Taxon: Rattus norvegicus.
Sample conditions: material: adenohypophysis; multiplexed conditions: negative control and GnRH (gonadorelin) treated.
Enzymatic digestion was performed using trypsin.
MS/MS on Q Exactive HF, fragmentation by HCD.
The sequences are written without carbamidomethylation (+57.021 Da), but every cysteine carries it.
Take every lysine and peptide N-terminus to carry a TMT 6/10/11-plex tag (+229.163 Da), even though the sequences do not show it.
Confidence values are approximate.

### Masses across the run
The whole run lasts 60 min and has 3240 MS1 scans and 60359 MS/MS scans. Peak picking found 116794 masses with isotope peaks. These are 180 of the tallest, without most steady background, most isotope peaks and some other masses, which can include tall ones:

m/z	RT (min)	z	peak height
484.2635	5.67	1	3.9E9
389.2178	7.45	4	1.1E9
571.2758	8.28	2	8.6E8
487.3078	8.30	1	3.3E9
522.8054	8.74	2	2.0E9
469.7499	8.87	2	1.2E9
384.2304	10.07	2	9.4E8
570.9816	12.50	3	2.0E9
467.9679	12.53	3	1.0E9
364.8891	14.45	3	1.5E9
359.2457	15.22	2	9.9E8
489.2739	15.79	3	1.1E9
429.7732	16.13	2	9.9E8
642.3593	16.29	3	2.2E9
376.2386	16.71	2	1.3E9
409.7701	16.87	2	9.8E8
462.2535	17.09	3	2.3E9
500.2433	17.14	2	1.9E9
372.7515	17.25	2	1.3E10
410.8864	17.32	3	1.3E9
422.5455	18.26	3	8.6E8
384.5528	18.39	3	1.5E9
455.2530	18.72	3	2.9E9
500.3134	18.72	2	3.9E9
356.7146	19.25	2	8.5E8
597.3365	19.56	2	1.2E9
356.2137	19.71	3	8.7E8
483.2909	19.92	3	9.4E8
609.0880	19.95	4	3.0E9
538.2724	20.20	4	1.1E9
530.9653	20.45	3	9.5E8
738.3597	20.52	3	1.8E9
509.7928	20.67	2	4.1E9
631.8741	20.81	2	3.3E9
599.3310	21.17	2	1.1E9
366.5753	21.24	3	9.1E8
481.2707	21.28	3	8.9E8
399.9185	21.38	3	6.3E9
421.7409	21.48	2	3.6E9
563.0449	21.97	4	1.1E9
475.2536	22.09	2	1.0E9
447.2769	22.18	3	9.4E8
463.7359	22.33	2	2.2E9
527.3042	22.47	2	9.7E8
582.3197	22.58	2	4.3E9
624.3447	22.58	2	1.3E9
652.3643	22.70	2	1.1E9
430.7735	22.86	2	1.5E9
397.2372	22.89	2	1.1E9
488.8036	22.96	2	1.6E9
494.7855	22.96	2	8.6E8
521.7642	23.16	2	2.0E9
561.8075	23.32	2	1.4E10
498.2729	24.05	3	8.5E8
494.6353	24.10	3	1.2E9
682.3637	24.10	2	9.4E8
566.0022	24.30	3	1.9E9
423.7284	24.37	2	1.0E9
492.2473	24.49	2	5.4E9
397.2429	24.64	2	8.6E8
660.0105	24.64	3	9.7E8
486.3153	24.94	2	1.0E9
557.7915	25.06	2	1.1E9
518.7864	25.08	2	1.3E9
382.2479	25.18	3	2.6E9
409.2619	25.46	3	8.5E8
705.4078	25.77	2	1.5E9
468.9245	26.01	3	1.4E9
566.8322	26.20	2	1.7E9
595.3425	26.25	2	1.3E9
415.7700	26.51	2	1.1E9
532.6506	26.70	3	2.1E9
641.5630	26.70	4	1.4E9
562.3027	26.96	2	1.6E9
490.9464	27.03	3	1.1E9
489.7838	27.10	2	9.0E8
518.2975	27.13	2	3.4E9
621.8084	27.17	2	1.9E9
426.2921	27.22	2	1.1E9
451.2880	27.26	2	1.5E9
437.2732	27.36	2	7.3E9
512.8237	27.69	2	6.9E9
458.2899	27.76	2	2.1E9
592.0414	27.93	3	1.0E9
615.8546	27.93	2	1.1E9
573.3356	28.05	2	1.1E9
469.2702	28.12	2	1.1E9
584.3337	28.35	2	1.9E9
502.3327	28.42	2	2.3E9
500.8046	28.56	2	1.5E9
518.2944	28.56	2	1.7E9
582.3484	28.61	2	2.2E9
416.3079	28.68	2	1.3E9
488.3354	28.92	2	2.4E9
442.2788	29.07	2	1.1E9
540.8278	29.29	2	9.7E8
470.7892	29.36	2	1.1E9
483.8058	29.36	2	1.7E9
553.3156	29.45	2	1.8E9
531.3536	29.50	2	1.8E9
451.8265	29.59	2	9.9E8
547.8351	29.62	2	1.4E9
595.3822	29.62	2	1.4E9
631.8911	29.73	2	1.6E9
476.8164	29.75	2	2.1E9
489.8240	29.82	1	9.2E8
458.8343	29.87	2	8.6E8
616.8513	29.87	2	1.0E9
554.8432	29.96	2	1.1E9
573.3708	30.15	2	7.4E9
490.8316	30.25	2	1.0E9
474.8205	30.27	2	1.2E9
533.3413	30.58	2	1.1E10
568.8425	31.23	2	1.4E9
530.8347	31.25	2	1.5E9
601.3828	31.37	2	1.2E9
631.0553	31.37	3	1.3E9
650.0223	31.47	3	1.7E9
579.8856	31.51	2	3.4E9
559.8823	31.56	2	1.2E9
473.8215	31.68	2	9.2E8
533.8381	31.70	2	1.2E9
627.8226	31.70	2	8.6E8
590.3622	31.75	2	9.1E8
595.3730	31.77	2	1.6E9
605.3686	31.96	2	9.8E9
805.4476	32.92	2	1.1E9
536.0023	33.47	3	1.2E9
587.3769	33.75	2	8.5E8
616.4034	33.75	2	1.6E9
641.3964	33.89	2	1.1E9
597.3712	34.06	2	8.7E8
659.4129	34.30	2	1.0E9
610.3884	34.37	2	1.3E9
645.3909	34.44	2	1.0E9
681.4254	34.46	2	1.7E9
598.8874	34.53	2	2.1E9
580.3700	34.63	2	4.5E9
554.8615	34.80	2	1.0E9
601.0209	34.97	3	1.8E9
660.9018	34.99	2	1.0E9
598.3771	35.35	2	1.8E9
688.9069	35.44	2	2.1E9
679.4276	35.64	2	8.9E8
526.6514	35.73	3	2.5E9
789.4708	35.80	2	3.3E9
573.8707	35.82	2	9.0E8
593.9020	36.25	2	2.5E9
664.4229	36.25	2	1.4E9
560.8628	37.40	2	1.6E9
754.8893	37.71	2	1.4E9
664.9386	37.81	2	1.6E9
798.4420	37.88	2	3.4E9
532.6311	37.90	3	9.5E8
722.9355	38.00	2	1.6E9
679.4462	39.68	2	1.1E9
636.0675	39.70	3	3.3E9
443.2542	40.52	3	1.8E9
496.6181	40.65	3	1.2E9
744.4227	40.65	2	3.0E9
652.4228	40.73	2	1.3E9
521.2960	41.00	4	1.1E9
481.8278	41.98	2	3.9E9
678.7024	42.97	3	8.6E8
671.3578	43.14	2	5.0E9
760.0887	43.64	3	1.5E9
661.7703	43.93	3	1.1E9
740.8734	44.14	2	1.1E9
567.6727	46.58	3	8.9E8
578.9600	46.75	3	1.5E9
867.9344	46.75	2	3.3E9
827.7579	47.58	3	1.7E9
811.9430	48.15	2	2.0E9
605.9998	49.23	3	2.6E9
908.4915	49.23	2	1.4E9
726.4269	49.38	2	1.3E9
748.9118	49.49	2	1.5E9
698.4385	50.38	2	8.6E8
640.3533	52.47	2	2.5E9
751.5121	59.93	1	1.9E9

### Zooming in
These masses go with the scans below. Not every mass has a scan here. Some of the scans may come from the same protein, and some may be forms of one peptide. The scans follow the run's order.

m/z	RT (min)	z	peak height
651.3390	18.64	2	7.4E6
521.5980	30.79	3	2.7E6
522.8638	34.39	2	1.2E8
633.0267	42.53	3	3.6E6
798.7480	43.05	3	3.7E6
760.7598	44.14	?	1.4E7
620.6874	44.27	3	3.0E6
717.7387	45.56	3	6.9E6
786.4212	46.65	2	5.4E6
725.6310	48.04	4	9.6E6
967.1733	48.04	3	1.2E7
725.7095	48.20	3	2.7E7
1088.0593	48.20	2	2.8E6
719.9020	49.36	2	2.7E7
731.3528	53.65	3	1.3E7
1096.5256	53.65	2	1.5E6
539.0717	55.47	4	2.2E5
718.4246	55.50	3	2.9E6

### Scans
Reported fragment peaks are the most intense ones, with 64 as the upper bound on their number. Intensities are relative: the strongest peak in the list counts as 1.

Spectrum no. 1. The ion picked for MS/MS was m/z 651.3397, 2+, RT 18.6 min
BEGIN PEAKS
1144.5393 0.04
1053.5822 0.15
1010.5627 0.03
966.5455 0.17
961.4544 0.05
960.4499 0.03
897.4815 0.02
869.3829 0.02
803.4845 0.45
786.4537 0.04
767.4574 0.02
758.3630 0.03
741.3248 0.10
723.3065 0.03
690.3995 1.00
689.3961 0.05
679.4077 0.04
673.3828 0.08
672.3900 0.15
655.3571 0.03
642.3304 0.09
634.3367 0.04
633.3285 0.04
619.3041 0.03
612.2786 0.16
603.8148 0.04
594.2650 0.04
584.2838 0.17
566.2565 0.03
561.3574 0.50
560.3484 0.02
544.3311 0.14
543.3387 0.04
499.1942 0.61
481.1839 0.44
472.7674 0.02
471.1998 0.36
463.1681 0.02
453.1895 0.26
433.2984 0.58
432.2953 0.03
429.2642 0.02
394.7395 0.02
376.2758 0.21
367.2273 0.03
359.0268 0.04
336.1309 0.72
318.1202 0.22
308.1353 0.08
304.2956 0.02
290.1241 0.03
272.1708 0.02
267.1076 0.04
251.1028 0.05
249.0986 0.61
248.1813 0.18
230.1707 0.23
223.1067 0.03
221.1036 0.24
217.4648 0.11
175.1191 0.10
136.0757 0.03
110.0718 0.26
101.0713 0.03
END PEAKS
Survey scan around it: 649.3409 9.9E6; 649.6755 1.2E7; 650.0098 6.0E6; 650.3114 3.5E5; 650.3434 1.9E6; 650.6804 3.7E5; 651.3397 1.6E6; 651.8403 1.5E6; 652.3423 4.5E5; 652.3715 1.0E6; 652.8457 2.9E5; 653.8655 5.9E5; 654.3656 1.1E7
Interpretation: not identified

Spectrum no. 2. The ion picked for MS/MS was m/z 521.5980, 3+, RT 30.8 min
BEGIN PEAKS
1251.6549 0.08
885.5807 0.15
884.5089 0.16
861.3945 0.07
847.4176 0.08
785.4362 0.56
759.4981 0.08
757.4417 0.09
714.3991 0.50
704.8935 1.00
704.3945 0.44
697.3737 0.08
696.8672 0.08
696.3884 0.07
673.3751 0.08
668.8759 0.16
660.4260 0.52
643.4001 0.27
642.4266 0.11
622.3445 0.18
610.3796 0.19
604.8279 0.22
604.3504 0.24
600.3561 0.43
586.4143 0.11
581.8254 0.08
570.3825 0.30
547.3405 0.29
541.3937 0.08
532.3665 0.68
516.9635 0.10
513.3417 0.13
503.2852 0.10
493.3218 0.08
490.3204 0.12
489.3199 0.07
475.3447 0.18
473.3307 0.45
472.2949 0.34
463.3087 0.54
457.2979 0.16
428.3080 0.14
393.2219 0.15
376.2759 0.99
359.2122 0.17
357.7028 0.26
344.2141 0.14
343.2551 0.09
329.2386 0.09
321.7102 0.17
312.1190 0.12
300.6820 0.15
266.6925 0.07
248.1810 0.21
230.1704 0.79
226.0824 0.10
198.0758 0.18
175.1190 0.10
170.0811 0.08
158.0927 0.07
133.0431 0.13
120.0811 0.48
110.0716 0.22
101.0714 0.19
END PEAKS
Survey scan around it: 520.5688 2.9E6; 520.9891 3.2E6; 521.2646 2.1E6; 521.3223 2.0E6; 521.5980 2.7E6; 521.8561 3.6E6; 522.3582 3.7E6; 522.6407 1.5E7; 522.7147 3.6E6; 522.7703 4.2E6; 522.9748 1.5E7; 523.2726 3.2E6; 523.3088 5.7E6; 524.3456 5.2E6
Interpretation: LCSDSCFSK picked at isotope +1, probability 98%
Explained peaks:
immonium F	120.08
immonium C(cam)	133.04
cleaved tag	230.17
b1	343.26
y1	376.28
y2	463.31
b2	503.29
y3	610.38

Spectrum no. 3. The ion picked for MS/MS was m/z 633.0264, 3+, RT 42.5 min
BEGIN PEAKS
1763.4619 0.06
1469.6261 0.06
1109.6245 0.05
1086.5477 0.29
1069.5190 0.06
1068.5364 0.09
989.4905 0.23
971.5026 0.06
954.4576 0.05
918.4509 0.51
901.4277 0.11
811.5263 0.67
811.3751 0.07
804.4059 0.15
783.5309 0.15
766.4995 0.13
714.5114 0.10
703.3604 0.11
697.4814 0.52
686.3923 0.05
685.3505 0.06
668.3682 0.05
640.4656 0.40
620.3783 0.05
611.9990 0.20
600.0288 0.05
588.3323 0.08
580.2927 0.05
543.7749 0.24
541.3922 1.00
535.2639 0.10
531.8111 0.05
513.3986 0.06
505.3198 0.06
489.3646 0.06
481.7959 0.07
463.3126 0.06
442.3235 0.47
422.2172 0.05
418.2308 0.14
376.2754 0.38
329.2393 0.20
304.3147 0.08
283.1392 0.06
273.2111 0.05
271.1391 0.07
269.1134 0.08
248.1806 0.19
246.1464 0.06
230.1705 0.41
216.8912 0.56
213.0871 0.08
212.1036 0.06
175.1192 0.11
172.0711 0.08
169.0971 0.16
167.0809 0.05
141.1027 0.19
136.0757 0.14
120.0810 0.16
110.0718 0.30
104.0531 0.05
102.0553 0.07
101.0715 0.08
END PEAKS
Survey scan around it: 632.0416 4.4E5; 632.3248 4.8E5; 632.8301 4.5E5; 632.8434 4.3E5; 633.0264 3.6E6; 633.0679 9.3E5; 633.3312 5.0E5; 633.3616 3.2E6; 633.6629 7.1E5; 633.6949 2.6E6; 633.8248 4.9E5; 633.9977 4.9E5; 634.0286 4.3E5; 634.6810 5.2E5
Interpretation: no reliable match

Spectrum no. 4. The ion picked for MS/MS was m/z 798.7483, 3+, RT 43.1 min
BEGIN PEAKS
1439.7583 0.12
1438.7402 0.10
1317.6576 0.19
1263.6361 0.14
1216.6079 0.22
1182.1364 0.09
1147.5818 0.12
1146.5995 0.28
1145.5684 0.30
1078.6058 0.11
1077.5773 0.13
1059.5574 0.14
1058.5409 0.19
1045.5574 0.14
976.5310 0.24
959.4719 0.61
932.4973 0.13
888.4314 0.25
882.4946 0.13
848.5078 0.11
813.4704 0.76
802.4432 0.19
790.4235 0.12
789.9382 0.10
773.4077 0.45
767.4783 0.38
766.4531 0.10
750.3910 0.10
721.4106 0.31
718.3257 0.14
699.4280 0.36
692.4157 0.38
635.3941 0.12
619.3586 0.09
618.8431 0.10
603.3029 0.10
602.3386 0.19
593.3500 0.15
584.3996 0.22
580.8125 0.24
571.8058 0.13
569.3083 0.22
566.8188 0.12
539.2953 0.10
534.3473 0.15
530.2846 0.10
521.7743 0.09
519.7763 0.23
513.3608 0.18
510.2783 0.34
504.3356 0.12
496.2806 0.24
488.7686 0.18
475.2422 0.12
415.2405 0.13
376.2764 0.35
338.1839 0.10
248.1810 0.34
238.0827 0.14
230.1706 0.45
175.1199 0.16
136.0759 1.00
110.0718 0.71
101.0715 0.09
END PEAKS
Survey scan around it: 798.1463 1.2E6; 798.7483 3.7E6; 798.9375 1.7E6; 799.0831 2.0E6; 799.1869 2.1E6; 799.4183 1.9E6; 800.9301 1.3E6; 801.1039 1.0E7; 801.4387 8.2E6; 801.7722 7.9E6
Interpretation: VALADNYTTASVADGLQHYR, probability 99%
Explained peaks:
immonium Q	101.07
immonium H	110.07
immonium Y	136.08
y1	175.12
cleaved tag	230.17
y2	338.18
y3	475.24
b3	513.36
b4	584.40
y4	603.30
b5	699.43
y6	773.41
b6	813.47
y7	888.43
y8	959.47
b7	976.53
y9	1058.54
b8-H2O	1059.56
b8	1077.58
y10	1145.57
y11	1216.61
y12	1317.66

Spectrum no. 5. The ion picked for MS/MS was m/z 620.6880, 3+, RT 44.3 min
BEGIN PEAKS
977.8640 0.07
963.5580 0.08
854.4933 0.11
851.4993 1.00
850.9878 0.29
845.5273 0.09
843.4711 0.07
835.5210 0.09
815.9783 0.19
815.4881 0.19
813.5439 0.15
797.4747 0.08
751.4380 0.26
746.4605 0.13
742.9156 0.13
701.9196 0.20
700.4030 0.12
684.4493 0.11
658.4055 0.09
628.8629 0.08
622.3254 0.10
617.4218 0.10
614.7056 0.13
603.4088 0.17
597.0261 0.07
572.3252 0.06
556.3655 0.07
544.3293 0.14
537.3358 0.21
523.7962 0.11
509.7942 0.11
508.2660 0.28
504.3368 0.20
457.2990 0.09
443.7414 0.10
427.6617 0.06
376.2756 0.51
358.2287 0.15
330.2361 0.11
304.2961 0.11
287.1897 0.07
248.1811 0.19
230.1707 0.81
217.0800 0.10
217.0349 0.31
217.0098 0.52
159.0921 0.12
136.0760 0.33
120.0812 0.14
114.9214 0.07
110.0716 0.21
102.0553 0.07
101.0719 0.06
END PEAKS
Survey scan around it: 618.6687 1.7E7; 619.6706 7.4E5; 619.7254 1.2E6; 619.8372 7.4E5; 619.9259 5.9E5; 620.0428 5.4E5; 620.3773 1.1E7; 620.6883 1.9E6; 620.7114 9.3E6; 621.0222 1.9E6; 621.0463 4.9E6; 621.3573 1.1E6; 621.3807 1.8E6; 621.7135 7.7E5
Interpretation: GIHYWEVELQK, probability 99%
Explained peaks:
immonium Q	101.07
immonium E	102.06
immonium H	110.07
immonium Y	136.08
immonium W	159.09
cleaved tag	230.17
b1	287.19
y1	376.28
b5²⁺	443.74
y2	504.34
b6²⁺	508.27
b3	537.34
y7-NH3²⁺	572.33
y3	617.42
b8²⁺	622.33
b4	700.40
y4	746.46
y5	845.53

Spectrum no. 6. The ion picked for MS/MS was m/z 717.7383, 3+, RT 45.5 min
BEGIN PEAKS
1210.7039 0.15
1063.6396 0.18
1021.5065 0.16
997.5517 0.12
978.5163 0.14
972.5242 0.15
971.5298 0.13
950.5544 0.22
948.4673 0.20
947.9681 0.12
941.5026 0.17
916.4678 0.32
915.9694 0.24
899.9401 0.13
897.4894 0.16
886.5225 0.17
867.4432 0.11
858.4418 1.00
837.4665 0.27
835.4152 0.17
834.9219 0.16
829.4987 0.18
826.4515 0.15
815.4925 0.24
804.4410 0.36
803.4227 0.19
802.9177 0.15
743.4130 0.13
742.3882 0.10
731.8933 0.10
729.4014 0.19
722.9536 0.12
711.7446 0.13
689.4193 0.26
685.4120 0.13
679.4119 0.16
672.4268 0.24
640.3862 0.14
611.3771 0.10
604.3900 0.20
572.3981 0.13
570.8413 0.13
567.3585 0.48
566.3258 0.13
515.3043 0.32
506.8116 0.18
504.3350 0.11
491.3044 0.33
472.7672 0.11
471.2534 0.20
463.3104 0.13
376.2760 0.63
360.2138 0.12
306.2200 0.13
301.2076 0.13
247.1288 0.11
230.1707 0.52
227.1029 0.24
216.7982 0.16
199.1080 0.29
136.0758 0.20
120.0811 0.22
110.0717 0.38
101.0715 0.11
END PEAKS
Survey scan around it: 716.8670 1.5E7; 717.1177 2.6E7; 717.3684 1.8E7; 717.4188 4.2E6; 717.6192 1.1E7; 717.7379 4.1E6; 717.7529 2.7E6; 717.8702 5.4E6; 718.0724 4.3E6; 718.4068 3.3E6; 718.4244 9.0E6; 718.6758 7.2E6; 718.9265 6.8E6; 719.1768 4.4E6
Interpretation: PGGLGPELLFHDGQQK, probability 99%
Explained peaks:
immonium Q	101.07
immonium H	110.07
immonium F	120.08
cleaved tag	230.17
y1	376.28
y6²⁺	471.25
y2	504.34
b5	611.38
y4	689.42
b12²⁺	731.89
y5	804.44
b7	837.47
y6	941.50
b8	950.55
b9	1063.64
b10	1210.70

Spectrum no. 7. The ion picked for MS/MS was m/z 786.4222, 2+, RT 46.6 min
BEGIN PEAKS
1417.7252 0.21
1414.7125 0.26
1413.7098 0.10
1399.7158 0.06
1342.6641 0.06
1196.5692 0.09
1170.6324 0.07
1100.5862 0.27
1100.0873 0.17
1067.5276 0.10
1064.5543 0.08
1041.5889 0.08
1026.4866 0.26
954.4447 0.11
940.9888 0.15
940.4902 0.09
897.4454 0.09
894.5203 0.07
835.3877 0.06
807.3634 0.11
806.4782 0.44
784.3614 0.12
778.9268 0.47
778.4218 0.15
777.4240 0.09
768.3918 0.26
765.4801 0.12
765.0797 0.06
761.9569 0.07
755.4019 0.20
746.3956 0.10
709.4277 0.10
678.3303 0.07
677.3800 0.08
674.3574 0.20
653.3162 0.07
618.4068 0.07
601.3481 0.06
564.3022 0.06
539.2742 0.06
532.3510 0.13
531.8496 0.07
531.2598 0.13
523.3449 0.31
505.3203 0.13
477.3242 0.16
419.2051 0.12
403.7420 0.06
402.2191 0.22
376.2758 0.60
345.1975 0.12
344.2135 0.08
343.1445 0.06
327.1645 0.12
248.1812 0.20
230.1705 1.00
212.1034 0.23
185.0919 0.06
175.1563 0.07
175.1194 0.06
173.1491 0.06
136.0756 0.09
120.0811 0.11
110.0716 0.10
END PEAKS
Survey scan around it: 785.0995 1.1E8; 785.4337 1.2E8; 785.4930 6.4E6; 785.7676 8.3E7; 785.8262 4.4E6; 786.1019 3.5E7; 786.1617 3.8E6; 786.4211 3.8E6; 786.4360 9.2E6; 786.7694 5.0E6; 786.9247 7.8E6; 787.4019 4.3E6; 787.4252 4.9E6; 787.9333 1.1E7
Interpretation: GDEFEFLEK, probability 99%
Explained peaks:
immonium F	120.08
cleaved tag	230.17
y1	376.28
b2	402.22
y2	505.32
b3	531.26
y3	618.41
b4	678.33
y4	765.48
p-H2O²⁺	777.42
b5	807.36
y5	894.52
b6	954.44
y6	1041.59
b7	1067.53
y7	1170.63
b8	1196.57

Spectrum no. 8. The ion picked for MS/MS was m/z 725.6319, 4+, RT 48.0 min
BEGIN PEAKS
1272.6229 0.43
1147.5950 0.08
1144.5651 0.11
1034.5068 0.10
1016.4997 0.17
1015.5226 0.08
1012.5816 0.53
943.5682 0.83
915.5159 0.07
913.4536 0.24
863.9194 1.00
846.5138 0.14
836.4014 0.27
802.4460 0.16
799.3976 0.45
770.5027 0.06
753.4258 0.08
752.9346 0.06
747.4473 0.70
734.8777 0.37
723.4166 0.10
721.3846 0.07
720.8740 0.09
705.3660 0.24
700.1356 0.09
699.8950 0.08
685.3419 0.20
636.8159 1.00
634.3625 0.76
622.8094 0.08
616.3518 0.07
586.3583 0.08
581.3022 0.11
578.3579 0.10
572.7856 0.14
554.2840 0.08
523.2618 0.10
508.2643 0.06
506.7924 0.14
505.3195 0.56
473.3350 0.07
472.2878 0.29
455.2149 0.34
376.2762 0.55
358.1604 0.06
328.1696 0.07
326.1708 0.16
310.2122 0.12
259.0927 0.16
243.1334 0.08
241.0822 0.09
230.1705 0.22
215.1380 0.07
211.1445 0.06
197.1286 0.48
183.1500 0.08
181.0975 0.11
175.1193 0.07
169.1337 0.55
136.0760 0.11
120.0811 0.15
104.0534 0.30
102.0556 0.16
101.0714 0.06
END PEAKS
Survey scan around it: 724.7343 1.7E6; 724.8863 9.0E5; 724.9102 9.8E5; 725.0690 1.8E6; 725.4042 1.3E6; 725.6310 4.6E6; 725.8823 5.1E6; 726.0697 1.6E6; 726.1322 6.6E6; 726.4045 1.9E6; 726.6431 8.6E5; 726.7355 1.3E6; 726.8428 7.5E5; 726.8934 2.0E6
Interpretation: VWAHYEEQPVEEVMPVLEEK, probability 99%
Explained peaks:
immonium Q	101.07
immonium E	102.06
immonium M	104.05
immonium Y	136.08
int(PV-CO)	169.13
int(PV)	197.13
int(LE-CO)	215.14
cleaved tag	230.17
int(EE-H2O)	241.08
int(LE)	243.13
int(EE)	259.09
int(PVL)	310.21
int(PVE)	326.17
int(VMP)	328.17
int(VEE)	358.16
y1	376.28
int(PVEE)	455.21
y6²⁺	472.29
y2	505.32
b6²⁺	508.26
int(PVEEV)	554.28
b7²⁺	572.79
b3	586.36
y3-H2O	616.35
y3	634.36
b8²⁺	636.82
b9²⁺	685.34
b4	723.42
b10²⁺	734.88
y4	747.45
b11²⁺	799.40
y5	846.51
b12²⁺	863.92
b13²⁺	913.45
y6	943.57
b6	1015.52
b7	1144.57
b8	1272.62

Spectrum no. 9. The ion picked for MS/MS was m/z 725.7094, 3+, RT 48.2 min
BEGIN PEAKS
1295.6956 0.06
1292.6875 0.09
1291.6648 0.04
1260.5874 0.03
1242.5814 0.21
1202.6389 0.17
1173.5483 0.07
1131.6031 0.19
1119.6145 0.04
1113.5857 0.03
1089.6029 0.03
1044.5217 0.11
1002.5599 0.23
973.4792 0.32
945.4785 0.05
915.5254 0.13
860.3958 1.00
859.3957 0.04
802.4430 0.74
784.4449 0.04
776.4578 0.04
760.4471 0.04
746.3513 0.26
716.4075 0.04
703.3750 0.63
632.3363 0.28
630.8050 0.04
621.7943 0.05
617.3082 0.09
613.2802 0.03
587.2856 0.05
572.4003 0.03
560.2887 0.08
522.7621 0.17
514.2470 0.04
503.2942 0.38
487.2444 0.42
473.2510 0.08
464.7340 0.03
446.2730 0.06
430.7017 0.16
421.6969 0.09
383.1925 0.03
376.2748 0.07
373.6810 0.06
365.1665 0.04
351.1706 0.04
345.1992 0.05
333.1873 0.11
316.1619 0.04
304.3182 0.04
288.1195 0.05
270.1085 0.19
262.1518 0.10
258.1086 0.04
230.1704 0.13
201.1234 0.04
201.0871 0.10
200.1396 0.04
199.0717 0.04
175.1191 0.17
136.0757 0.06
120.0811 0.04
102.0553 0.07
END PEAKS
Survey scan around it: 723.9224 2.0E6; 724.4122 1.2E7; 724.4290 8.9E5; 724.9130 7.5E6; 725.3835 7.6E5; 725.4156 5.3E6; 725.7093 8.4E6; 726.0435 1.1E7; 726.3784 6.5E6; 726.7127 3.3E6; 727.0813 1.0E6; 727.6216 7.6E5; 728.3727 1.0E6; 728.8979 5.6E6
Interpretation: DTNGENIAESLVAEGLASR, probability 99%
Explained peaks:
immonium E	102.06
y1	175.12
int(AE)	201.09
int(SL)	201.12
cleaved tag	230.17
int(AEG)	258.11
y2	262.15
int(AES-H2O)	270.11
int(AES)	288.12
y3-NH3	316.16
y3	333.19
b1	345.20
y4	446.27
y5	503.29
b3	560.29
b4	617.31
y6	632.34
y7	703.38
b5	746.35
y8	802.44
b6	860.40
y9	915.53
a7	945.48
b7	973.48
y10	1002.56
b8	1044.52
y11-H2O	1113.59
y11	1131.60
y12	1202.64
b10-H2O	1242.58
b10	1260.59

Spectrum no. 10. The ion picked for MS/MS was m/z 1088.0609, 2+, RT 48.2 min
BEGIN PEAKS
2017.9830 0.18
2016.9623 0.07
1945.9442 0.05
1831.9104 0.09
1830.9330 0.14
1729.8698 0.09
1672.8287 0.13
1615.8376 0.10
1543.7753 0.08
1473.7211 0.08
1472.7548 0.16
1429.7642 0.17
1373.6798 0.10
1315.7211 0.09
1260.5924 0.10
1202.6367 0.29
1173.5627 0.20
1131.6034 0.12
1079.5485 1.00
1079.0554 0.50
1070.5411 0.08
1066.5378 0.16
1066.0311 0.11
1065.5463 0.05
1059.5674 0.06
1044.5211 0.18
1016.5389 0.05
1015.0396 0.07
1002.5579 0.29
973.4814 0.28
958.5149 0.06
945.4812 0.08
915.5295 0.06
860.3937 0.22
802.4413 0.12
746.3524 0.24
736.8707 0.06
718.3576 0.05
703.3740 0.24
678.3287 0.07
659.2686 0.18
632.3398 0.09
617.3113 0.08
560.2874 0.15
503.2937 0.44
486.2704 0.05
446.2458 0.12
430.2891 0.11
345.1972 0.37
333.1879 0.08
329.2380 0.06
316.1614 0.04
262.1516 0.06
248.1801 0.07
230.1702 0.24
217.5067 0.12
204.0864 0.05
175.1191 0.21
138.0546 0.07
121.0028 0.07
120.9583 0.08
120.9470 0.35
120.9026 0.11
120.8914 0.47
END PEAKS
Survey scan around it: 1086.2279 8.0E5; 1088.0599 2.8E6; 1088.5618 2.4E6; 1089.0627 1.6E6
The same neutral mass as scan 9, at another charge and at about the same time. Recurring here: scan 9's y5, y6, y7, y8, y9, y10, y11 and y12.
Interpretation: DTNGENIAESLVAEGLASR, probability 99%
Explained peaks:
y1	175.12
cleaved tag	230.17
y2	262.15
y3-NH3	316.16
y3	333.19
b1	345.20
b2	446.25
y5-NH3	486.27
y5	503.29
b3	560.29
b4	617.31
y6	632.34
y7	703.37
a5	718.36
b5	746.35
y8	802.44
b6	860.39
y9	915.53
a7	945.48
b7	973.48
y10	1002.56
b8	1044.52
p-H2O²⁺	1079.06
p-NH3²⁺	1079.55
y11	1131.60
b9	1173.56
y12	1202.64
b10	1260.59
y13	1315.72
b11	1373.68
y14	1429.76
b12	1472.75
b13	1543.78
y16	1615.84
b14	1672.83
b15	1729.87
y18	1830.93

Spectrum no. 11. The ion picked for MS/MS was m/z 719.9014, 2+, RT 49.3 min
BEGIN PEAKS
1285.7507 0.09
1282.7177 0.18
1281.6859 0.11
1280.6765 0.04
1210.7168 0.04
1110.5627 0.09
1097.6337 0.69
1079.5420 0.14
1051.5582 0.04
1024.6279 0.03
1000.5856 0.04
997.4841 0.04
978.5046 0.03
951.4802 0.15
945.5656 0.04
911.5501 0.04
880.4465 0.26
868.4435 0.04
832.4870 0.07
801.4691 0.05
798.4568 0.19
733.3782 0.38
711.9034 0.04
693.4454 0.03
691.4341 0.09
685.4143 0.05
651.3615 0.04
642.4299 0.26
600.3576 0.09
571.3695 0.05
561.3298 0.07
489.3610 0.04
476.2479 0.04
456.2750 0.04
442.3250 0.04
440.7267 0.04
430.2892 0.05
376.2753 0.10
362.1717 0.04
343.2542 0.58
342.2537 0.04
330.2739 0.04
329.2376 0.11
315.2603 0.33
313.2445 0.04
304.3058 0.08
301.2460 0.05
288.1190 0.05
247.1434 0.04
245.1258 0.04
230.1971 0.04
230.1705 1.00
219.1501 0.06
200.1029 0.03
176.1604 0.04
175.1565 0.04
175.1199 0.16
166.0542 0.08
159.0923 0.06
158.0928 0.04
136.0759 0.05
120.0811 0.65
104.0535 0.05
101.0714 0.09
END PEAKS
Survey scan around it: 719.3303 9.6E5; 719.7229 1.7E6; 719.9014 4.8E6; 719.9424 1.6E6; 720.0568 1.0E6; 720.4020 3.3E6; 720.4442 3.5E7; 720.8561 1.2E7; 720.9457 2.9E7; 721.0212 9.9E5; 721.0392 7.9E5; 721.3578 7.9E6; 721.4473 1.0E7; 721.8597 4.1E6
Interpretation: VLENFLTMSR, probability 99%
Explained peaks:
immonium M	104.05
immonium F	120.08
y1-NH3	158.09
y1	175.12
cleaved tag	230.17
y2-NH3	245.13
a1	301.25
b1	329.24
b2	442.33
b3	571.37
b4	685.41
b5	832.49
y7	868.44
b6	945.57
y8	997.48
y9	1110.56

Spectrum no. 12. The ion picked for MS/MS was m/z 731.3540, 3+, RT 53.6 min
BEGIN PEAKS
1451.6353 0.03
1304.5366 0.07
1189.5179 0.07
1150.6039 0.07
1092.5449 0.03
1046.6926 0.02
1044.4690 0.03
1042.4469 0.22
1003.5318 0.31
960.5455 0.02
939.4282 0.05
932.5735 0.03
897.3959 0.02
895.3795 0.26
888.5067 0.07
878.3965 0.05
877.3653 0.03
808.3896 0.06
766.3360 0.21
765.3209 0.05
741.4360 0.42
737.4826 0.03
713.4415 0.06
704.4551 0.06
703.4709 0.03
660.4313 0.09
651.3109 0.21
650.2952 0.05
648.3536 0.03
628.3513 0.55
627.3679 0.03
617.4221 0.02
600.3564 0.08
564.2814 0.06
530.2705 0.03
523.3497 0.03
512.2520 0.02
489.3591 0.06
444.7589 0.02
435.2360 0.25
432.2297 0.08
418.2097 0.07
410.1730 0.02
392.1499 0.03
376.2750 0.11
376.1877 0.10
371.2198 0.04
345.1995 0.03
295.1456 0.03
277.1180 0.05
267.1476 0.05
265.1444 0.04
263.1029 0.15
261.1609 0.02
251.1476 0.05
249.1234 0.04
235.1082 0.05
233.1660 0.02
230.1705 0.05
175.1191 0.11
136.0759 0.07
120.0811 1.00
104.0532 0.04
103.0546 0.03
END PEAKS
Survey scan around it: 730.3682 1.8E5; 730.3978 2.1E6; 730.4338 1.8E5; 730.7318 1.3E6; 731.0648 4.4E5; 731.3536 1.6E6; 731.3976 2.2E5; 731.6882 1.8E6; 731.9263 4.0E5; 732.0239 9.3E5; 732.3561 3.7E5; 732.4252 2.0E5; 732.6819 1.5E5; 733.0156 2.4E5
Interpretation: DSPVLFDFFEDSEPYR, probability 99%
Explained peaks:
immonium F	120.08
immonium Y	136.08
y1	175.12
cleaved tag	230.17
int(LF-CO)	233.17
int(FD-CO)	235.11
int(FE-CO)	249.12
int(LF)	261.16
int(FD)	263.10
int(FF-CO)	267.15
int(FE)	277.12
int(FF)	295.15
b1	345.20
int(LFD)	376.19
int(FDF)	410.17
y3-NH3	418.21
b2	432.23
y3	435.24
y4	564.28
a4	600.36
b4	628.35
y5	651.31
a5	713.44
b5	741.44
y6	766.34
y7-H2O	877.37
b6	888.51
y7	895.38
b7	1003.53
y8	1042.45
b8	1150.60
y9	1189.52
y10	1304.54

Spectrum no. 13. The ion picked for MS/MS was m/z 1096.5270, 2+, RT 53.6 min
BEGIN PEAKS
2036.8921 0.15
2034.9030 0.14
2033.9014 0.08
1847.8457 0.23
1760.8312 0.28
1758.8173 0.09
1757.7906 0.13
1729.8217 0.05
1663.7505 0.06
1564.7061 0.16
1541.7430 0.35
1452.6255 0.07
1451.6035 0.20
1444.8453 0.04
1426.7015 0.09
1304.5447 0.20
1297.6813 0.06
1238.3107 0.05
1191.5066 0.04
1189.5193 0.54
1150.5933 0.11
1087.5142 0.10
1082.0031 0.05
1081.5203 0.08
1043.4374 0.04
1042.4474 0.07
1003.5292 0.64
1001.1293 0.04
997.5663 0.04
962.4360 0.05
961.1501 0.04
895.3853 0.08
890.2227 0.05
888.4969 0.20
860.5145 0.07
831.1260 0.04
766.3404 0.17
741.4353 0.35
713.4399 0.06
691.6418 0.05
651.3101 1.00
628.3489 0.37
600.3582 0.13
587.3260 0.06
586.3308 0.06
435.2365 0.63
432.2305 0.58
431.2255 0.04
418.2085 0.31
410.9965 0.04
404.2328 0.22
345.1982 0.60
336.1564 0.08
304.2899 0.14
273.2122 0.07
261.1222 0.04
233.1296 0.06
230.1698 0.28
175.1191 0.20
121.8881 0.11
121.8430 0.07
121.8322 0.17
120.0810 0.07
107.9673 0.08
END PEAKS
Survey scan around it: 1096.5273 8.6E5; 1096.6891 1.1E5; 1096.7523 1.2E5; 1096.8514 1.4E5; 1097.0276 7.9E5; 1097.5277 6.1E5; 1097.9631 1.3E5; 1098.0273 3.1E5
The same neutral mass as scan 12, at another charge and at about the same time. The peaks in common include that scan's y1, y3, y5, y6, y7, y8, y9 and y10.
Interpretation: DSPVLFDFFEDSEPYR, probability 99%
Explained peaks:
immonium F	120.08
y1	175.12
cleaved tag	230.17
int(PY-CO)	233.13
int(PY)	261.12
b1	345.20
a2	404.23
y3-NH3	418.21
b2	432.23
y3	435.24
a4	600.36
b4	628.35
y5	651.31
a5	713.44
b5	741.44
y6	766.34
a6	860.51
b6	888.50
y7	895.39
b7	1003.53
y8	1042.45
p-H2O²⁺	1087.51
b8	1150.59
y9	1189.52
b9	1297.68
y10	1304.54
b10	1426.70
y11	1451.60
b11	1541.74
y12	1564.71
y13	1663.75
a13	1729.82
b13	1757.79
y14	1760.83
y15	1847.85

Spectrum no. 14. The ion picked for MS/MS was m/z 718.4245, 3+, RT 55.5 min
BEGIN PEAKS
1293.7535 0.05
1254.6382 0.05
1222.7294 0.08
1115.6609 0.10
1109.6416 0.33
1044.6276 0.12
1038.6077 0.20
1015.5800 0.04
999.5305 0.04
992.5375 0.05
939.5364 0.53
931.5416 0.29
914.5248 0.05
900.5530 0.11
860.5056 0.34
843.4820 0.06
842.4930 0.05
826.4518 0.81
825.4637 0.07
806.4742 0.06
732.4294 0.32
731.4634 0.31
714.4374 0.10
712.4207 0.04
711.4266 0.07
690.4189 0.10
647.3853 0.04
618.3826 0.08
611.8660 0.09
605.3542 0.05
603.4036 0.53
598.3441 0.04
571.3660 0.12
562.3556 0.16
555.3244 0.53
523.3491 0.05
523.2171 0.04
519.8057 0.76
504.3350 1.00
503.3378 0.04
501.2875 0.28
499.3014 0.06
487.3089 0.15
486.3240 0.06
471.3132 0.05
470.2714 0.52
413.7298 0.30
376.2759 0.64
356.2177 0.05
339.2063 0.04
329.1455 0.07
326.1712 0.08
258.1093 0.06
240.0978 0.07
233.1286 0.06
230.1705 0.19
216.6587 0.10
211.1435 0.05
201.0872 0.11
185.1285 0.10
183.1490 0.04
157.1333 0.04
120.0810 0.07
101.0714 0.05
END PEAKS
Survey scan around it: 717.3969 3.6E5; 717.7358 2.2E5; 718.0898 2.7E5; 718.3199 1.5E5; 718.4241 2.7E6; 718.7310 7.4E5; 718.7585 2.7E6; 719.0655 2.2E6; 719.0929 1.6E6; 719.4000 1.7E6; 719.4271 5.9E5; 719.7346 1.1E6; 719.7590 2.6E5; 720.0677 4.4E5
Interpretation: VGDPLDLVALAEQVQK, probability 99%
Explained peaks:
immonium Q	101.07
int(AL-CO)	157.13
int(PL-CO)	183.15
int(AL)	185.13
int(AE)	201.09
int(PL)	211.14
cleaved tag	230.17
int(EQ-H2O)	240.10
int(EQ)	258.11
int(DPL)	326.17
int(AEQ)	329.15
y1	376.28
y2-H2O	486.32
y2-NH3	487.31
b3	501.29
y2	504.34
b4	598.34
y3	603.40
b5	711.43
p-H2O³⁺	712.42
y4-NH3	714.44
y4	731.46
b6	826.45
y5-H2O	842.49
y5-NH3	843.48
y5	860.51
y6	931.54
b7	939.54
b8	1038.61
y7	1044.63
b9	1109.64
y8	1115.66
b10	1222.73
b11	1293.75

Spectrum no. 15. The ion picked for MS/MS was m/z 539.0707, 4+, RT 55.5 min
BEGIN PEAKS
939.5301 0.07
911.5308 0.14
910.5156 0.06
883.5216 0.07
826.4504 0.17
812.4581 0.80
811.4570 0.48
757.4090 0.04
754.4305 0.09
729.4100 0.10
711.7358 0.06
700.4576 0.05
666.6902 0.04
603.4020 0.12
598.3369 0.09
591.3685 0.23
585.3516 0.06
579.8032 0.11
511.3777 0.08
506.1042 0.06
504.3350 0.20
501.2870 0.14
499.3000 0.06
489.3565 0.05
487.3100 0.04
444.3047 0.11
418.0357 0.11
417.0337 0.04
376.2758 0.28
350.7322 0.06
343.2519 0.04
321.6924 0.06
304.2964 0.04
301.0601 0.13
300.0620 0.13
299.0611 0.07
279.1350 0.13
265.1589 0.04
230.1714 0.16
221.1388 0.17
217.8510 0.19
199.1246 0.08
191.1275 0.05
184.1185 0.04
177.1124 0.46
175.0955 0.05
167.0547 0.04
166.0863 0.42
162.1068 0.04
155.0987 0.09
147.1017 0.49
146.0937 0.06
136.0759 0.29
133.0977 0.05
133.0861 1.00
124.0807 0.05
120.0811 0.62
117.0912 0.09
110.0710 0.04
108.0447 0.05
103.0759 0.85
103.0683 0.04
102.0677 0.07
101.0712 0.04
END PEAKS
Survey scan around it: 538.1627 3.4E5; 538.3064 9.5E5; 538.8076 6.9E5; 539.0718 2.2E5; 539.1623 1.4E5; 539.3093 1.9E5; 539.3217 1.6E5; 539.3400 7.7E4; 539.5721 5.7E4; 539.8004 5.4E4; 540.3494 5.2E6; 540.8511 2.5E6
Same neutral mass as scan 14, in a different charge state and at about the same time. Recurring here: scan 14's b3, b4, b6, b7, y1, y2 and y3.
Interpretation: VGDPLDLVALAEQVQK, probability 90%
Explained peaks:
immonium Q	101.07
cleaved tag	230.17
y1	376.28
y2-NH3	487.31
b3	501.29
y2	504.34
b4	598.34
y3	603.40
b6	826.45
b7	939.53

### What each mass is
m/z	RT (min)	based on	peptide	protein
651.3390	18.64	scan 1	unlabelled	-
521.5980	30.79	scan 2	LCSDSCFSK picked at isotope +1	Zmym3
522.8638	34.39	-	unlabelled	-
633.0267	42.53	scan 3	unlabelled	-
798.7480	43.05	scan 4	VALADNYTTASVADGLQHYR	Trim25
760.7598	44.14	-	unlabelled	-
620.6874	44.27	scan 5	GIHYWEVELQK	Trim25
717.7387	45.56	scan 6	PGGLGPELLFHDGQQK	Zmym3
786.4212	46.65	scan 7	GDEFEFLEK	Trim25
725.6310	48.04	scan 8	VWAHYEEQPVEEVMPVLEEK	Snd1
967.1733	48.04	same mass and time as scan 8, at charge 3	VWAHYEEQPVEEVMPVLEEK	Snd1
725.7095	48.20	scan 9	DTNGENIAESLVAEGLASR	Snd1
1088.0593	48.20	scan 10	DTNGENIAESLVAEGLASR	Snd1
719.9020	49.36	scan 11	VLENFLTMSR	Trim25
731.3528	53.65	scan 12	DSPVLFDFFEDSEPYR	a variant or close relative of Hrg
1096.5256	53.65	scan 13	DSPVLFDFFEDSEPYR	a variant or close relative of Hrg
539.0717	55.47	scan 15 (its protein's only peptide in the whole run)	VGDPLDLVALAEQVQK	C5h1orf50 (rests on one peptide)
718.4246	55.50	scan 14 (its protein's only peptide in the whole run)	VGDPLDLVALAEQVQK	C5h1orf50 (rests on one peptide)

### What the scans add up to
- Scans 2 and 6: 2 peptides of Zinc finger MYM-type containing 3 (Zmym3, A0A8I6A895). These scans cover residues 434-442 and 465-480 of its 1371 residues.
- Scans 4, 5, 7 and 11: 4 peptides of E3 ubiquitin/ISG15 ligase TRIM25 (Trim25, Q6P7B3). These scans cover residues 301-309, 454-463, 484-503 and 524-534 of its 643 residues.
- Scans 8, 9 and 10: 2 peptides of Staphylococcal nuclease domain-containing protein 1 (Snd1, Q66X93). These scans cover residues 116-134 and 656-675 of its 909 residues.